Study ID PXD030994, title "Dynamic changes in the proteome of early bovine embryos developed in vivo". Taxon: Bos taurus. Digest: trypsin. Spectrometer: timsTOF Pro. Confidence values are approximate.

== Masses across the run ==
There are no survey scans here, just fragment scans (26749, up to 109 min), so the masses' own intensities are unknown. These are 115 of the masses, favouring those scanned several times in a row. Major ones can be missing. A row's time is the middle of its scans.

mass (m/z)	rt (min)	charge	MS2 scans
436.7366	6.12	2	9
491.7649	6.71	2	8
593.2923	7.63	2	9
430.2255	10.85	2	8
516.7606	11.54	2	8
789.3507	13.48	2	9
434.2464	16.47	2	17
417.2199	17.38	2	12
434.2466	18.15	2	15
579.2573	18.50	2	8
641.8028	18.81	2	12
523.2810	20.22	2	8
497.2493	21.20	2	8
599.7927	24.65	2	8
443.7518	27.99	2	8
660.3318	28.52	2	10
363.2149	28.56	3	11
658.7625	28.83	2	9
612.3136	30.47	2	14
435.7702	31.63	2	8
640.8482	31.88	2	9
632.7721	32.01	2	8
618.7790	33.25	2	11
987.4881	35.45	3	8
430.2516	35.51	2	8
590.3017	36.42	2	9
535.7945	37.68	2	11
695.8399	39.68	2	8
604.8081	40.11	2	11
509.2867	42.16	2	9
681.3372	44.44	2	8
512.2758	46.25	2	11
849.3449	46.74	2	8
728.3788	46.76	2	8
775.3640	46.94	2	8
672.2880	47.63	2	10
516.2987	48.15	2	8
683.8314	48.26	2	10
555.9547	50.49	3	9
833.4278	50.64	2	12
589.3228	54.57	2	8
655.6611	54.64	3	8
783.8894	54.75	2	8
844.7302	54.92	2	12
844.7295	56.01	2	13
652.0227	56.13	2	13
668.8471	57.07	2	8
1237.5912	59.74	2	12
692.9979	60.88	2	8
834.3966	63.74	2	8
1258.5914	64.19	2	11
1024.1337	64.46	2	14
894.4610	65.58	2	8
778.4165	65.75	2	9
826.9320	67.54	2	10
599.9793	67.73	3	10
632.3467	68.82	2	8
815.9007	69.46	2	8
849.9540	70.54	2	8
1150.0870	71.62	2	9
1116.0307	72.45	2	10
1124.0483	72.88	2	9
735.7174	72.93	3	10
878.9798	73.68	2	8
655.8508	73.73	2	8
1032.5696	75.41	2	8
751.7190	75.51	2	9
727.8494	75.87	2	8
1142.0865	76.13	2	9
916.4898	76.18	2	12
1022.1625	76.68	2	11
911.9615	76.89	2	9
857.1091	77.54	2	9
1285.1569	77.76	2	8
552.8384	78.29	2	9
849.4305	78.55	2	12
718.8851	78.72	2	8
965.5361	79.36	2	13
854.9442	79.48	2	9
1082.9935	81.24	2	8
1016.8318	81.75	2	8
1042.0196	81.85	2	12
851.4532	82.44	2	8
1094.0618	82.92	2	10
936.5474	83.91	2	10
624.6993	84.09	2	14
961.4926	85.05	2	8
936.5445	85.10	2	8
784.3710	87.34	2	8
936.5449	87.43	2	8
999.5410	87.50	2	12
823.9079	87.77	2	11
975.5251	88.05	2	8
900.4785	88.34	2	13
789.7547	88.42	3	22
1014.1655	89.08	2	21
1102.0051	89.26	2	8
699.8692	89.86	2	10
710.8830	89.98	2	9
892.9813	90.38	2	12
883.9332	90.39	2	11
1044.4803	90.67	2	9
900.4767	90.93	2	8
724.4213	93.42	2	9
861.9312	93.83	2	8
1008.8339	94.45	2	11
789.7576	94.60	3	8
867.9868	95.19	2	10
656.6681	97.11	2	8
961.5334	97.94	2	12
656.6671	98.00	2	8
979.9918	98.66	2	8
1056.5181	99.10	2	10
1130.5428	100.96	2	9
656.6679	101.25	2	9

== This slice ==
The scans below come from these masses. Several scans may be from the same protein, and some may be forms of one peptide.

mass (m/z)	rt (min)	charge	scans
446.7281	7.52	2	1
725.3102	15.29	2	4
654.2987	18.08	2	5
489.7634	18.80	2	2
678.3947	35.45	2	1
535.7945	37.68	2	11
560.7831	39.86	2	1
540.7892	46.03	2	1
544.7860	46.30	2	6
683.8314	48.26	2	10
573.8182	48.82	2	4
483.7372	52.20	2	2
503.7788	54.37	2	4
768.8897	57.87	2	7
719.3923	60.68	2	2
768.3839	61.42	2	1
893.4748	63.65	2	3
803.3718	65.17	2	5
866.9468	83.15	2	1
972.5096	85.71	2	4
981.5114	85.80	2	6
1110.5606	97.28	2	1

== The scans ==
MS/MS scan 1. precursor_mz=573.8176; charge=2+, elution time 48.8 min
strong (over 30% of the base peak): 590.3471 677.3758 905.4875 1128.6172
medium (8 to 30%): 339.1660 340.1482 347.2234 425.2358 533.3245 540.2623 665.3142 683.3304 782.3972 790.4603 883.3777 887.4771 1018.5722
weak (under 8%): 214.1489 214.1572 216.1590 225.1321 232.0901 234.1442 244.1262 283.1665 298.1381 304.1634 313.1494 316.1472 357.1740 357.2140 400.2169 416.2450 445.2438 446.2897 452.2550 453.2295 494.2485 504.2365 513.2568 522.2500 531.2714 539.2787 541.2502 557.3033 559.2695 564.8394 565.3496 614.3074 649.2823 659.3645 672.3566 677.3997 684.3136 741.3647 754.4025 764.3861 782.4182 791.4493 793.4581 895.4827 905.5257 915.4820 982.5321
Candidate peptides:
1. QLDLSGSVLSK, probability 99%
Assigned peaks:
y2 234.1442
y3 347.2234
y4 446.2897
y5 533.3245
y6 590.3471
y7 677.3758
y8 790.4603
y9 905.4875
y10 1018.5722
b3 357.1740
b6 614.3074
y7-H2O 659.3645
y9-H2O 887.4771
b3-H2O 339.1660
b3-NH3 340.1482
b4-NH3 453.2295
b5-H2O 539.2787
b5-NH3 540.2623
b7-H2O 683.3304
b7-NH3 684.3136
b8-H2O 782.3972
b9-H2O 895.4827
a2 214.1572
SGS internal 232.0901
GSV internal 244.1262
DLS-H2O internal 298.1381
DLS internal 316.1472

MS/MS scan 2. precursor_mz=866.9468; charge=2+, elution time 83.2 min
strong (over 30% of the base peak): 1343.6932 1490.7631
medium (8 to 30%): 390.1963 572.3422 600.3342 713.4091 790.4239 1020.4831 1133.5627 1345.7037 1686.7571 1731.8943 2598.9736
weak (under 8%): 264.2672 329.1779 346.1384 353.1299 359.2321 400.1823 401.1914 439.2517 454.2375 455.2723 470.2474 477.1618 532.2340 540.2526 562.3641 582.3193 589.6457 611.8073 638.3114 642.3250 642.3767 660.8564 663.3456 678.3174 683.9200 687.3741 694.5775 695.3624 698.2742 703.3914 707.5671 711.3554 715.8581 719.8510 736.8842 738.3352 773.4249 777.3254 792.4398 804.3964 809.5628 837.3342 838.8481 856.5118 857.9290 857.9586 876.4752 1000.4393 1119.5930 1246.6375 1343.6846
Candidate peptides:
1. IEFPILDDSSELQVK, probability 99%
Assigned peaks:
y6 703.3914
y7 790.4239
y9 1020.4831
y10 1133.5627
y11 1246.6375
y12 1343.6932
y13 1490.7631
b3 390.1963
b5 600.3342
b6 713.4091
y12-H2O++ 663.3456
y13-H2O++ 736.8842
b5-H2O 582.3193
a5 572.3422
prec-H2O++ 857.9290
PILD internal 439.2517

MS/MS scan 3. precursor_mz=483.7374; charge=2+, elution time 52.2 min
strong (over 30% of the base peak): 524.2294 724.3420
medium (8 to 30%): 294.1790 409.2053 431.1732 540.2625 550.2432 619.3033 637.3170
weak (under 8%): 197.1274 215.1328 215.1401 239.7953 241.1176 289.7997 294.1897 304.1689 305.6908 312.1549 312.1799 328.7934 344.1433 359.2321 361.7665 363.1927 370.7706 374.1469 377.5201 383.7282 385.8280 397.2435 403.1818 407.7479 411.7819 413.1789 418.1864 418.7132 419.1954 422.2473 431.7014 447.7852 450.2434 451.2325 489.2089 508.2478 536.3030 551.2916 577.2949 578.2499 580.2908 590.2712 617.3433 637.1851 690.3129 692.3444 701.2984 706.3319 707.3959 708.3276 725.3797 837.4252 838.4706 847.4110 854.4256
Candidate peptides:
1. EISLDDFK, probability 99%
Assigned peaks:
y2 294.1790
y3 409.2053
y4 524.2294
y5 637.3170
y6 724.3420
y7 837.4252
y5-H2O 619.3033
y6-H2O 706.3319
b3-H2O 312.1549
b5-H2O 540.2625
a2 215.1401
LDD internal 344.1433
SLDD internal 431.1732

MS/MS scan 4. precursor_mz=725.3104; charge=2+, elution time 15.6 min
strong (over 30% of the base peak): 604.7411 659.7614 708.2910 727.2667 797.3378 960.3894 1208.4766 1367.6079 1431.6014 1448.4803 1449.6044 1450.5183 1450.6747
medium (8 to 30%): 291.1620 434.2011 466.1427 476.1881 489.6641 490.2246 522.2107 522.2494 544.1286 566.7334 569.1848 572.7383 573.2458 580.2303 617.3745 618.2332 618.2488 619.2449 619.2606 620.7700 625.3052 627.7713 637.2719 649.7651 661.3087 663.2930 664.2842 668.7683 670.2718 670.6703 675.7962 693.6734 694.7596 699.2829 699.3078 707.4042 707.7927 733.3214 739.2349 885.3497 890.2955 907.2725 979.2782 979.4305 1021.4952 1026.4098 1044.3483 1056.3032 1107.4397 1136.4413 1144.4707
Candidate peptides:
1. LQTM[Oxidation]YEM[Oxidation]ETSGK, probability 99%
Assigned peaks:
y3 291.1620
y7 797.3378
y8 960.3894
y9 1107.4397
y10 1208.4766
y10++ 604.7411
y11++ 668.7683
b4 490.2246
y10-CH4SO 1144.4707
y10-CH4SO++ 572.7383
y11-H2O++ 659.7614
YEM[Oxidation]E internal 569.1848

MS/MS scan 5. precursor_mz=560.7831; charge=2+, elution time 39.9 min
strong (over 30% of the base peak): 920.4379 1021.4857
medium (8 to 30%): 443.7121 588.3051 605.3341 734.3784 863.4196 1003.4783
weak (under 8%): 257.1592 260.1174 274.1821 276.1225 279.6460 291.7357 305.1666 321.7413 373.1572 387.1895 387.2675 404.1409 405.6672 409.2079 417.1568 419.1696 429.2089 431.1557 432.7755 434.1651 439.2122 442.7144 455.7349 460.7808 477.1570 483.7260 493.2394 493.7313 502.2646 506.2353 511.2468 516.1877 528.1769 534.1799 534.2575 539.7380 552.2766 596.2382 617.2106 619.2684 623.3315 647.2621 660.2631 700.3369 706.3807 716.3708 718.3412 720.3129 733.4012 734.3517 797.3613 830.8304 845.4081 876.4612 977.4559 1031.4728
Candidate peptides:
1. VTGEEW[Dioxidation]LVR, probability 90%
Assigned peaks:
y2 274.1821
y3 387.2675
y4 605.3341
y5 734.3784
y6 863.4196
y7 920.4379
y8 1021.4857
y8++ 511.2468
y2-NH3 257.1592
y4-NH3 588.3051
y5-H2O 716.3708
y6-H2O 845.4081
y8-H2O 1003.4783
TGEE internal 417.1568
EEW[Dioxidation] internal 477.1570
GEEW[Dioxidation] internal 534.1799

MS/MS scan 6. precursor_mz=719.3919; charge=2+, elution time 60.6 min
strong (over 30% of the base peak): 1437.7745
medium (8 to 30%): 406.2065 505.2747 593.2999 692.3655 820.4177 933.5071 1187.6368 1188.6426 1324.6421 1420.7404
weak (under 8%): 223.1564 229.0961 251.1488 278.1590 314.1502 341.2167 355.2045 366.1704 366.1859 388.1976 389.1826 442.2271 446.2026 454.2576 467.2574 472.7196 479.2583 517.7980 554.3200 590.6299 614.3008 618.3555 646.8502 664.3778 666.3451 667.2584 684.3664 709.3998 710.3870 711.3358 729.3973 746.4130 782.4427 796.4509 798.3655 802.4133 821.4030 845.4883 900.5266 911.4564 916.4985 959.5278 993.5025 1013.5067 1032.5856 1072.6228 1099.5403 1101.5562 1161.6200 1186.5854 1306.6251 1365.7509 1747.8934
Candidate peptides:
1. HIDLNVQLVQMK, probability 99%
Assigned peaks:
y3 406.2065
y4 505.2747
y5 618.3555
y6 746.4130
y7 845.4883
y8 959.5278
y9 1072.6228
y10 1187.6368
b2 251.1488
b3 366.1704
b4 479.2583
b5 593.2999
b6 692.3655
b7 820.4177
b8 933.5071
b8++ 467.2574
b9 1032.5856
y3-H2O 388.1976
y3-NH3 389.1826
y6-NH3 729.3973
b7-H2O 802.4133
b8-NH3 916.4985
a2 223.1564
prec-H2O++ 710.3870
prec 1437.7745
VQL internal 341.2167
DLNV internal 442.2271
y10 iso1 1188.6426

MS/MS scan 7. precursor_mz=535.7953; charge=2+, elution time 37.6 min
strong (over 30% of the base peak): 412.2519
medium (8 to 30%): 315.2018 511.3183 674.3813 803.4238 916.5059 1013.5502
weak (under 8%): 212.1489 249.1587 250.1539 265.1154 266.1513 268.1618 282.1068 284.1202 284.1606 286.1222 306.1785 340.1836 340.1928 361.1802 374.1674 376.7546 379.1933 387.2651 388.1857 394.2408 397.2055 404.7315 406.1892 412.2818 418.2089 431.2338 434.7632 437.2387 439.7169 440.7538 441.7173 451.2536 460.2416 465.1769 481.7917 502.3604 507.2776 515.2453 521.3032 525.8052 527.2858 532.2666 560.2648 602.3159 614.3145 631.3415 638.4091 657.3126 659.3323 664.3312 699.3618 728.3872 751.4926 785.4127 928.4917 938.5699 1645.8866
Candidate peptides:
1. GPLEYVPPAK, probability 99%
Assigned peaks:
y3 315.2018
y4 412.2519
y5 511.3183
y6 674.3813
y7 803.4238
y8 916.5059
y9 1013.5502
y9++ 507.2776
b3 268.1618
b4 397.2055
b5 560.2648
b6 659.3323
y4-H2O 394.2408
y7-H2O 785.4127
b3-H2O 250.1539
b4-H2O 379.1933
a6 631.3415
prec-NH3++ 527.2858
PLE internal 340.1836
PLEYV internal 602.3159
PLEYVP internal 699.3618

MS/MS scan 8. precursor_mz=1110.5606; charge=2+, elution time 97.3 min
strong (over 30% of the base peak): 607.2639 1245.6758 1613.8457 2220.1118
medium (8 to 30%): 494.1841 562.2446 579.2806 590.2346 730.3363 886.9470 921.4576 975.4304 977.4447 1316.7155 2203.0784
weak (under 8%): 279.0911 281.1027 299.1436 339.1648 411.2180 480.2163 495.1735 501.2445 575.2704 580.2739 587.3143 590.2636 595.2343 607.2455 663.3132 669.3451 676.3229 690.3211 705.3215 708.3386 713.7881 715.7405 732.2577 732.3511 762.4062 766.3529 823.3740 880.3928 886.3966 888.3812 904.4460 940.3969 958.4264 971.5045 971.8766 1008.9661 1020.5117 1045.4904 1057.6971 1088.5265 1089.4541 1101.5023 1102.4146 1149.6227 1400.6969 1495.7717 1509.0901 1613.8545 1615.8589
Candidate peptides:
1. DYTNLPEAAPLLTILDM[Oxidation]SAR, probability 90%
Assigned peaks:
y4 480.2163
y5 595.2343
y6 708.3386
y11 1245.6758
y12 1316.7155
y15 1613.8545
y18++ 971.5045
b2 279.0911
b4 494.1841
b5 607.2639
b9 975.4304
y6-H2O 690.3211
y8-H2O 904.4460
b5-NH3 590.2346
b8-H2O 886.3966
b9-NH3 958.4264
b14-NH3 1495.7717
prec 2220.1118
LPEA internal 411.2180

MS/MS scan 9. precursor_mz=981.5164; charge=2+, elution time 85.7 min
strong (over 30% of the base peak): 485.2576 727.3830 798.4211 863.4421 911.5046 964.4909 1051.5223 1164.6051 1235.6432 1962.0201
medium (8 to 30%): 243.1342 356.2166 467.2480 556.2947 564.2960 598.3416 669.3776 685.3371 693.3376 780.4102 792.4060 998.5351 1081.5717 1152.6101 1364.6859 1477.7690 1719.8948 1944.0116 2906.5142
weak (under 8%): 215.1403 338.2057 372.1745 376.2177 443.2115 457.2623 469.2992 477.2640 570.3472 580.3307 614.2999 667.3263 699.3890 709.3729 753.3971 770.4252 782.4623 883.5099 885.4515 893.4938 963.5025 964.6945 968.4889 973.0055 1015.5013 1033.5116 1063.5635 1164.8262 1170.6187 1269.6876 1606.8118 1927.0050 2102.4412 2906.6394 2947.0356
Candidate peptides:
1. ELLELEALSTAVESTGTAK, probability 99%
Assigned peaks:
y4 376.2177
y5 477.2640
y6 564.2960
y7 693.3376
y8 792.4060
y9 863.4421
y10 964.4909
y11 1051.5223
y12 1164.6051
y13 1235.6432
y14 1364.6859
y15 1477.7690
y16 1606.8118
y17 1719.8948
b2 243.1342
b3 356.2166
b4 485.2576
b5 598.3416
b6 727.3830
b7 798.4211
b8 911.5046
b9 998.5351
b11 1170.6187
b12 1269.6876
y11-H2O 1033.5116
b3-H2O 338.2057
b4-H2O 467.2480
b5-H2O 580.3307
b6-H2O 709.3729
b7-H2O 780.4102
b8-H2O 893.4938
b10-H2O 1081.5717
b11-H2O 1152.6101
a2 215.1403
a4 457.2623
a5 570.3472
a6 699.3890
a7 770.4252
a8 883.5099
prec-NH3++ 973.0055
prec 1962.0201
ELE internal 372.1745
ELEA internal 443.2115
LLEL internal 469.2992

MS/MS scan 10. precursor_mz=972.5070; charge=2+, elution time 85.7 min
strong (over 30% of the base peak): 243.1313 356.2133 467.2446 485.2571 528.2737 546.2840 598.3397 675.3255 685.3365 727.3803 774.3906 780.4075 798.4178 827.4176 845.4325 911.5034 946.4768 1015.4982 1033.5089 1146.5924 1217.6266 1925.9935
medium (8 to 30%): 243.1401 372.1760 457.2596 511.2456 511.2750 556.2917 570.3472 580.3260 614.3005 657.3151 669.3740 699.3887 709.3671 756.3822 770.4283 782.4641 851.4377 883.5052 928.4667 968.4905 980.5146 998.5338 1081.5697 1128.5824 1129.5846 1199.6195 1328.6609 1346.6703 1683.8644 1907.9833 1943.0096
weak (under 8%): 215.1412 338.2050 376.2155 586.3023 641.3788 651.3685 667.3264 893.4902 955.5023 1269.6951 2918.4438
Against scan 9, this peptide measures about 18.02 Da lighter. Recurring here: scan 9's b4, b5, b6, b7, b8, b9, b12 and y4. Moved by the same mass: scan 9's y6 to 546.2840, y7 to 675.3255, y8 to 774.3906, y9 to 845.4325, y10 to 946.4768.
Candidate peptides:
1. ELLELEALSTAVEST[Dehydrated]GTAK, probability 50%
2. ELLELEALSTAVES[Dehydrated]TGTAK, probability 35%
Too few site-determining ions to place the modification firmly.
Assigned peaks (top candidate):
y4 376.2155
y6 546.2840
y7 675.3255
y8 774.3906
y9 845.4325
y10 946.4768
y11 1033.5089
y12 1146.5924
y13 1217.6266
y14 1346.6703
y17++ 851.4377
b2 243.1313
b3 356.2133
b4 485.2571
b5 598.3397
b6 727.3803
b7 798.4178
b8 911.5034
b9 998.5338
b12 1269.6951
y6-H2O 528.2737
y7-H2O 657.3151
y8-H2O 756.3822
y9-H2O 827.4176
y10-H2O 928.4667
y11-H2O 1015.4982
y12-H2O 1128.5824
y13-H2O 1199.6195
y14-H2O 1328.6609
y17-H2O 1683.8644
b3-H2O 338.2050
b4-H2O 467.2446
b5-H2O 580.3260
b6-H2O 709.3671
b7-H2O 780.4075
b8-H2O 893.4902
b9-H2O 980.5146
b10-H2O 1081.5697
a4 457.2596
a5 570.3472
a6 699.3887
a7 770.4283
a8 883.5052
ELE internal 372.1760
y12-H2O iso1 1129.5846

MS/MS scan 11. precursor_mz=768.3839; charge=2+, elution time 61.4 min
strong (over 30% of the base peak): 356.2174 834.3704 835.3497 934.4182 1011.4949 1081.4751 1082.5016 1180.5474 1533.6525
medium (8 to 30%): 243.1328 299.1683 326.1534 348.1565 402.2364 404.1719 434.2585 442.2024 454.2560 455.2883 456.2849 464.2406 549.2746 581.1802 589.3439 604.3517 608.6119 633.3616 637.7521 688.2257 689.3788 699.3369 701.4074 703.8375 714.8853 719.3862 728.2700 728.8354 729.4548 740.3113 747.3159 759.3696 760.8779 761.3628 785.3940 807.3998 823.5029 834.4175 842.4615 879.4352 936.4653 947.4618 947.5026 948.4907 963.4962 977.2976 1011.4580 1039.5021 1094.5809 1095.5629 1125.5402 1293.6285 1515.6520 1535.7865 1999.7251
Candidate peptides:
1. LEIVFVSSDQDQR, probability 90%
Assigned peaks:
y7 835.3497
y8 934.4182
y9 1081.4751
y10 1180.5474
y11 1293.6285
b2 243.1328
b3 356.2174
b4 455.2883
prec-H2O++ 759.3696

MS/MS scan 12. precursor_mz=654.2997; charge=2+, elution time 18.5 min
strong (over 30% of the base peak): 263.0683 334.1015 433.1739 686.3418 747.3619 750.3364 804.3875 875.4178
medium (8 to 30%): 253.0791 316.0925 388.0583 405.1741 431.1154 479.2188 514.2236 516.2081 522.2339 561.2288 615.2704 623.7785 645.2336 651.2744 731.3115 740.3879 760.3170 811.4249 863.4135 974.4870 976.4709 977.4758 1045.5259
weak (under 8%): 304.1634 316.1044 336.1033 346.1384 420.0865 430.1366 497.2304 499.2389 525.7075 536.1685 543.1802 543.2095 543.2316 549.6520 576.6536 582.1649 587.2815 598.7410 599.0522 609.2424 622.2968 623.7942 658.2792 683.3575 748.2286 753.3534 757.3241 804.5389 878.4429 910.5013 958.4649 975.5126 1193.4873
Candidate peptides:
1. DM[Oxidation]AVAGPEM[Oxidation]QVK, probability 99%
Assigned peaks:
y6 747.3619
y7 804.3875
y8 875.4178
y9 974.4870
y10 1045.5259
b2 263.0683
b3 334.1015
b4 433.1739
b6 561.2288
b7 658.2792
y7-CH4SO 740.3879
y8-CH4SO 811.4249
b3-H2O 316.0925
b6-CH4SO 497.2304
b6-H2O 543.2095
a4 405.1741
prec-CH4SO++ 622.2968

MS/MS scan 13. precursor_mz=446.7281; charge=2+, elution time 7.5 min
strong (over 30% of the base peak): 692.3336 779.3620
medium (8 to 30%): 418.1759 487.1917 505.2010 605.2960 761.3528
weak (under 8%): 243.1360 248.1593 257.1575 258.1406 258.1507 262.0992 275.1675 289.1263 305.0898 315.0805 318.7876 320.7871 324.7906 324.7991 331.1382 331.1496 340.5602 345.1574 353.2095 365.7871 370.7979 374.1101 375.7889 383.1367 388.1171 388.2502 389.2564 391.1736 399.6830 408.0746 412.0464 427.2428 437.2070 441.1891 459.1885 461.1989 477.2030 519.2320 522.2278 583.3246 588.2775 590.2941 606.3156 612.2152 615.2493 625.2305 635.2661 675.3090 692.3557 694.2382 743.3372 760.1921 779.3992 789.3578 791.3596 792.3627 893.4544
Candidate peptides:
1. LSSC[Carbamidomethyl]GLQK, probability 99%
Assigned peaks:
y2 275.1675
y3 388.2502
y5 605.2960
y6 692.3336
y7 779.3620
b5 505.2010
y2-H2O 257.1575
y2-NH3 258.1406
y5-NH3 588.2775
y6-NH3 675.3090
y7-H2O 761.3528
b5-H2O 487.1917
a5 477.2030
SC[Carbamidomethyl]G internal 305.0898
C[Carbamidomethyl]GL internal 331.1382

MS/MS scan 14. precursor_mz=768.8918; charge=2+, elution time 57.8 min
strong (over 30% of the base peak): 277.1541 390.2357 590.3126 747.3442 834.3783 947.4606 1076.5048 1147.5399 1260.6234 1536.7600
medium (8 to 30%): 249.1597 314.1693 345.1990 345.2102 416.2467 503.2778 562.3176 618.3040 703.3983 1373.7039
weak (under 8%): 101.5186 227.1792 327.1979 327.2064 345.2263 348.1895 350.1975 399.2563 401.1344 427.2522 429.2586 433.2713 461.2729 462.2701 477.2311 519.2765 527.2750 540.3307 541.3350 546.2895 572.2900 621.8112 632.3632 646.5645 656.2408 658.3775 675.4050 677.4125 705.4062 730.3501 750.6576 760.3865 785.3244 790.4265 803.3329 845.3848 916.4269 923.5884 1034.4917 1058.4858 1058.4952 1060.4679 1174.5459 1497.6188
Candidate peptides:
1. YLLAEISEDSAPTK, probability 99%
Assigned peaks:
y3 345.2102
y4 416.2467
y5 503.2778
y6 618.3040
y7 747.3442
y8 834.3783
y9 947.4606
y10 1076.5048
y11 1147.5399
y12 1260.6234
y13 1373.7039
b2 277.1541
b3 390.2357
b4 461.2729
b5 590.3126
b6 703.3983
b7 790.4265
b9 1034.4917
y3-H2O 327.1979
y10-H2O 1058.4952
y12-H2O++ 621.8112
b11-H2O 1174.5459
a2 249.1597
a5 562.3176
a6 675.4050
prec 1536.7600
LAE internal 314.1693
LLAE internal 427.2522

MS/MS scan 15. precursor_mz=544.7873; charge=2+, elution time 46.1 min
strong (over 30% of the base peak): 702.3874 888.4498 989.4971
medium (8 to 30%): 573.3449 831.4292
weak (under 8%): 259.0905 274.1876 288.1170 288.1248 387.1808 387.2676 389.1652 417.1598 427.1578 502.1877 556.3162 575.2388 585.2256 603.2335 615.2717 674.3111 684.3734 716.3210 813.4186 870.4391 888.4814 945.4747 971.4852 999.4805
Relative to scan 5, this peptide measures about 31.99 Da lighter. Shared peaks include scan 5's y2 and y3. Moved by the same mass: that scan's y4 to 573.3449, y5 to 702.3874, y6 to 831.4292, y7 to 888.4498, y8 to 989.4971.
Candidate peptides:
1. VTGEEWLVR, probability 99%
Assigned peaks:
y2 274.1876
y3 387.2676
y4 573.3449
y5 702.3874
y6 831.4292
y7 888.4498
y8 989.4971
b4 387.1808
y4-NH3 556.3162
y5-H2O 684.3734
y6-H2O 813.4186
y7-H2O 870.4391
y8-H2O 971.4852
EE internal 259.0905
TGE internal 288.1170
TGEE internal 417.1598
GEEW internal 502.1877

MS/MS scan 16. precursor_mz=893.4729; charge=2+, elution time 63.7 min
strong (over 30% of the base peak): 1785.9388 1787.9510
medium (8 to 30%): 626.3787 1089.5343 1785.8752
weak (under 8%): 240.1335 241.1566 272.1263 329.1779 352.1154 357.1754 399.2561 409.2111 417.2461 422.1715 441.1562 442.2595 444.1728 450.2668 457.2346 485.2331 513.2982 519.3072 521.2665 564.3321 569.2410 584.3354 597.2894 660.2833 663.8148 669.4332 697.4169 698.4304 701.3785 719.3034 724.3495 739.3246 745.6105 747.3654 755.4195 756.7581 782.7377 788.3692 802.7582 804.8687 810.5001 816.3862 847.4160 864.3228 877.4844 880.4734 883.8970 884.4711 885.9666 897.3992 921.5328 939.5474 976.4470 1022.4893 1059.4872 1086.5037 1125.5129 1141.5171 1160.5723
Candidate peptides:
1. LKAEALAIETEAELER, probability 90%
Assigned peaks:
y3 417.2461
y7 847.4160
y8 976.4470
y9 1089.5343
y10 1160.5723
b4 442.2595
b5 513.2982
b6 626.3787
b7 697.4169
b8 810.5001
b9 939.5474
b9-H2O 921.5328
prec-H2O++ 884.4711
prec 1785.9388
KAE internal 329.1779

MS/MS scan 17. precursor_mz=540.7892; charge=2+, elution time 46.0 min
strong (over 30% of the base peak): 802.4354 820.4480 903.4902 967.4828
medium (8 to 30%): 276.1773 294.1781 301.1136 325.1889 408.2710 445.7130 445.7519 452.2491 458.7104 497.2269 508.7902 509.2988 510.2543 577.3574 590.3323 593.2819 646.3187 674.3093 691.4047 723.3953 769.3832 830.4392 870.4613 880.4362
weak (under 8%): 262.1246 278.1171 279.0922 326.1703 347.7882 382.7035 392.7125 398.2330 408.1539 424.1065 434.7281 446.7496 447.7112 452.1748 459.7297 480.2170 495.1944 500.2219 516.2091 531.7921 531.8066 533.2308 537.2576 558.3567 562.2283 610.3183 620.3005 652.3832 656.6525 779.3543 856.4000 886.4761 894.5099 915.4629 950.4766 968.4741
Candidate peptides:
1. IM[Oxidation]ENGLLFK, probability 99%
Assigned peaks:
y2 294.1781
y6 691.4047
y7 820.4480
y8 967.4828
b6 674.3093
y7-H2O 802.4354
y8-CH4SO 903.4902
b3-CH4SO 326.1703
b5-CH4SO 497.2269
b7-CH4SO 723.3953
b7-H2O 769.3832
b8-CH4SO 870.4613
a6 646.3187
prec-CH4SO++ 508.7902
ENG internal 301.1136
NGLL internal 398.2330

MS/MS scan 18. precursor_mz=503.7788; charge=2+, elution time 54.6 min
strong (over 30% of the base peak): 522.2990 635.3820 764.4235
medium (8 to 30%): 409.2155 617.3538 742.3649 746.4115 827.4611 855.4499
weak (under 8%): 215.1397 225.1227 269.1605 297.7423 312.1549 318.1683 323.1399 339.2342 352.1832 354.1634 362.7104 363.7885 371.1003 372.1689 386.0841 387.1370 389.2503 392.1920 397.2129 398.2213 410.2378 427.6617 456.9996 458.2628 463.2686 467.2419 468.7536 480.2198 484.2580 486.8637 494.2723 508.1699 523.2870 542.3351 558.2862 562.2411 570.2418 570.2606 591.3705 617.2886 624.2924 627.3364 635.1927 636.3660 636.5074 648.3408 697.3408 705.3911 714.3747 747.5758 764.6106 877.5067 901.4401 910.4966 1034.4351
Candidate peptides:
1. ELELLYAR, probability 99%
Assigned peaks:
y3 409.2155
y4 522.2990
y5 635.3820
y6 764.4235
y7 877.5067
b3 372.1689
y3-NH3 392.1920
y6-H2O 746.4115
b2-H2O 225.1227
b3-H2O 354.1634
b4-H2O 467.2419
a2 215.1397

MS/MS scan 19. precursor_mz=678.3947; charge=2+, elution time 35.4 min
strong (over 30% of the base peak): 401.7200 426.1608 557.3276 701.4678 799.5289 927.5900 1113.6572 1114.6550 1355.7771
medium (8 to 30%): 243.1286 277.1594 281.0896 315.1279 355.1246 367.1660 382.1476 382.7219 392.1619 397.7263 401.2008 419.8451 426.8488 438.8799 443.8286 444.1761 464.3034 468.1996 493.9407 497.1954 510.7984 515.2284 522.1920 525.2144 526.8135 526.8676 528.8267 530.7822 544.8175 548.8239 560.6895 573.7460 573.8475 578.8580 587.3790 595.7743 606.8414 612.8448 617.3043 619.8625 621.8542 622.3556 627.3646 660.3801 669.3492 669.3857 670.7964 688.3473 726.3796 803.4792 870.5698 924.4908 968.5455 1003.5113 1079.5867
Candidate peptides:
1. IEGEGAVLQAKLK, probability 99%
Assigned peaks:
y5 587.3790
y7 799.5289
y8 870.5698
y9 927.5900
y9++ 464.3034
y10++ 528.8267
y11 1113.6572
y11++ 557.3276
y12++ 621.8542
b2 243.1286
y11-NH3++ 548.8239
y12-H2O++ 612.8448
b5-H2O 468.1996
b11-NH3 1079.5867
prec-H2O++ 669.3857
prec 1355.7771
GEGA internal 315.1279
y11 iso1 1114.6550

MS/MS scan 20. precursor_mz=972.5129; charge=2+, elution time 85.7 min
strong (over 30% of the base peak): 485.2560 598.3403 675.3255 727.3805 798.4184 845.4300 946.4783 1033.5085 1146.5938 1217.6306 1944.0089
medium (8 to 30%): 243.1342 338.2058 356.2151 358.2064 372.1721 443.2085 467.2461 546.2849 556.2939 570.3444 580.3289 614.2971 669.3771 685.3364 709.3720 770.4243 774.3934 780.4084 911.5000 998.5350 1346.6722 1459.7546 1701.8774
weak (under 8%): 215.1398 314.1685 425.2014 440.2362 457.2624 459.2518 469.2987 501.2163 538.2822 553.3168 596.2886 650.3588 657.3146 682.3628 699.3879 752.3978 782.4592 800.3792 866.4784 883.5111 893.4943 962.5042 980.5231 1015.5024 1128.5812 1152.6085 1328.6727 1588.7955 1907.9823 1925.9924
Against scan 9, the neutral mass is about 18.01 Da lighter. Shared peaks include scan 9's b2, b3, b4, b5, b6, b7, b8 and b9. Shifted by that mass: that scan's y4 to 358.2064, y5 to 459.2518, y6 to 546.2849, y7 to 675.3255, y8 to 774.3934.
Candidate peptides:
1. ELLELEALSTAVESTGT[Dehydrated]AK, probability 75%
2. ELLELEALSTAVEST[Dehydrated]GTAK, probability 10%
Too few site-determining ions to place the modification firmly.
Assigned peaks (top candidate):
y4 358.2064
y5 459.2518
y6 546.2849
y7 675.3255
y8 774.3934
y9 845.4300
y10 946.4783
y11 1033.5085
y12 1146.5938
y13 1217.6306
y14 1346.6722
y15 1459.7546
y16 1588.7955
y17 1701.8774
b2 243.1342
b3 356.2151
b4 485.2560
b5 598.3403
b6 727.3805
b7 798.4184
b8 911.5000
b9 998.5350
y7-H2O 657.3146
y11-H2O 1015.5024
y12-H2O 1128.5812
b3-H2O 338.2058
b4-H2O 467.2461
b5-H2O 580.3289
b6-H2O 709.3720
b7-H2O 780.4084
b8-H2O 893.4943
b9-H2O 980.5231
b11-H2O 1152.6085
a2 215.1398
a4 457.2624
a5 570.3444
a6 699.3879
a7 770.4243
a8 883.5111
prec 1944.0089
LEA internal 314.1685
ELE internal 372.1721
ELEA internal 443.2085
LLEL internal 469.2987

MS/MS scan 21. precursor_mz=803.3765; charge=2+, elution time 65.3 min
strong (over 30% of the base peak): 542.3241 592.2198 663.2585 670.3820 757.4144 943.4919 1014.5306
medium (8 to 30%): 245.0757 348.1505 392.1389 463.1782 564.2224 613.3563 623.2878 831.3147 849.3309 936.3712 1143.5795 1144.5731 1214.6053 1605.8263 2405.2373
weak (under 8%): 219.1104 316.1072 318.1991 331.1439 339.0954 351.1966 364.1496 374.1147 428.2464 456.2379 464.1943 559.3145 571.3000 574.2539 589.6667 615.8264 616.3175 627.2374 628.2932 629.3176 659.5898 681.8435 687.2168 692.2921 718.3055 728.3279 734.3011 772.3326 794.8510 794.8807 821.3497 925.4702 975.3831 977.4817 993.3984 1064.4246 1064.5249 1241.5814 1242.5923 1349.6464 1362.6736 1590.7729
Candidate peptides:
1. DEFAEAWSGAPQGLK, probability 99%
Assigned peaks:
y5 542.3241
y6 613.3563
y7 670.3820
y8 757.4144
y9 943.4919
y10 1014.5306
y11 1143.5795
y12 1214.6053
b2 245.0757
b3 392.1389
b4 463.1782
b5 592.2198
b6 663.2585
b7 849.3309
b8 936.3712
b9 993.3984
b10 1064.4246
y4-NH3 428.2464
y9-H2O 925.4702
b7-H2O 831.3147
b9-H2O 975.3831
a3 364.1496
a5 564.2224
prec-NH3++ 794.8510
FA internal 219.1104
EFA internal 348.1505
y11 iso1 1144.5731

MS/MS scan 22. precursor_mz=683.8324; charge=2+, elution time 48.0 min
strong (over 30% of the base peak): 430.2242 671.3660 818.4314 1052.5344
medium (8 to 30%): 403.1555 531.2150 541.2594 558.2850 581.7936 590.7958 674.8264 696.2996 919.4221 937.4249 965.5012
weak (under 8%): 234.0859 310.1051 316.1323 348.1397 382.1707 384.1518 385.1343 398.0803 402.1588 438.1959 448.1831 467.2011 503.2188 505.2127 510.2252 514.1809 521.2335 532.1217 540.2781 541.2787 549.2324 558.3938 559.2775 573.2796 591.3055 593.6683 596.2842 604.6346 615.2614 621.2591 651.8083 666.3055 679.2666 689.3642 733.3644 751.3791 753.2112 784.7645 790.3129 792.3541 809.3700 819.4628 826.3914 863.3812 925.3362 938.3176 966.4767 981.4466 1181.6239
Candidate peptides:
1. GEQSFFLQPGEK, probability 99%
Assigned peaks:
y4 430.2242
y5 558.2850
y6 671.3660
y7 818.4314
y8 965.5012
y9 1052.5344
y10++ 590.7958
b4 402.1588
b5 549.2324
b6 696.2996
b7 809.3700
b8 937.4249
y5-H2O 540.2781
y5-NH3 541.2594
y10-H2O++ 581.7936
b4-H2O 384.1518
b4-NH3 385.1343
b5-H2O 531.2150
b6-NH3 679.2666
b7-NH3 792.3541
b8-H2O 919.4221
a5 521.2335
prec-H2O++ 674.8264
SFF internal 382.1707

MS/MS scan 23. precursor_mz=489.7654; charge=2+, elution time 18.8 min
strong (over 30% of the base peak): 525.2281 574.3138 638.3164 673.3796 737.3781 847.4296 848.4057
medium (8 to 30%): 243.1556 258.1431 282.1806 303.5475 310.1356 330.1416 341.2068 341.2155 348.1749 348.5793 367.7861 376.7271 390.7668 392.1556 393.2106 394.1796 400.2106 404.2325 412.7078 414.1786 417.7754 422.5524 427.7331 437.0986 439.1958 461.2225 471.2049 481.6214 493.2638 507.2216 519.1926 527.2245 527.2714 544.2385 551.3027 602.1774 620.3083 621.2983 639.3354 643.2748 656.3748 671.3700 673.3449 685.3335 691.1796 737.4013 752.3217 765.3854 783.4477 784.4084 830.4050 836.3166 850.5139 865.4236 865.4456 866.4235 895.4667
Candidate peptides:
1. IQVLSM[Oxidation]SGK, probability 99%
Assigned peaks:
y5 525.2281
y6 638.3164
y7 737.3781
y8 865.4456
b3 341.2155
y5-H2O 507.2216
y6-CH4SO 574.3138
y6-H2O 620.3083
y7-CH4SO 673.3796
y8-H2O 847.4296
y8-NH3 848.4057

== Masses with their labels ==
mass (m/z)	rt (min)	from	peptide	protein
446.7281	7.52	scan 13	LSSC[Carbamidomethyl]GLQK	NLRP5
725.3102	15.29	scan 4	LQTM[Oxidation]YEM[Oxidation]ETSGK	SLC25A15
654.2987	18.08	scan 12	DM[Oxidation]AVAGPEM[Oxidation]QVK	MVP
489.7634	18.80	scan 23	IQVLSM[Oxidation]SGK	SLC25A15
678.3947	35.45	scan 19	IEGEGAVLQAKLK	MVP
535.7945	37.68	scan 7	GPLEYVPPAK	MVP
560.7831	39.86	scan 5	VTGEEW[Dioxidation]LVR	MVP
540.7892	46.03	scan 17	IM[Oxidation]ENGLLFK	GPD1L
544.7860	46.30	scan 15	VTGEEWLVR	MVP
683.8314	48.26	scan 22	GEQSFFLQPGEK	MVP
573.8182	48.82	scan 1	QLDLSGSVLSK	NLRP5
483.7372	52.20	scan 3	EISLDDFK	PRDX3
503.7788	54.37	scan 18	ELELLYAR	MVP
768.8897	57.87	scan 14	YLLAEISEDSAPTK	NLRP5
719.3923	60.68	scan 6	HIDLNVQLVQMK	NLRP5
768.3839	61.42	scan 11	LEIVFVSSDQDQR	NXN
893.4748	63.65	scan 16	LKAEALAIETEAELER	MVP
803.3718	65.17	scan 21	DEFAEAWSGAPQGLK	NLRP5
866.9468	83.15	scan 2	IEFPILDDSSELQVK	CD109
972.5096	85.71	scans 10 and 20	ELLELEALSTAVESTGT[Dehydrated]AK (site uncertain)	MVP
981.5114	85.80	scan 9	ELLELEALSTAVESTGTAK	MVP
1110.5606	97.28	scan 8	DYTNLPEAAPLLTILDM[Oxidation]SAR	NXN

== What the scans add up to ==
- Scans 1, 6, 13, 14 and 21: 5 peptides of NACHT, LRR and PYD domains-containing protein 5 (NLRP5, Q647I9). These scans cover residues 98-111, 524-535, 647-661, 684-694 and 876-883 of its 1098 residues.
- Scans 4 and 23: 2 peptides of Mitochondrial ornithine transporter 1 (SLC25A15, Q2KHW4). These scans cover residues 134-145 and 237-245 of its 301 residues.
- Scans 5, 7, 9, 10, 12, 15, 16, 18, 19, 20 and 22: 8 peptides of Major vault protein (MVP, Q3SYU9). These scans cover residues 191-199, 304-315, 361-370, 705-723, 735-761, 767-774 and 809-820 of its 890 residues.
- Scans 8 and 11: 2 peptides of Nucleoredoxin (NXN, A6QLU8). These scans cover residues 86-98 and 384-403 of its 435 residues.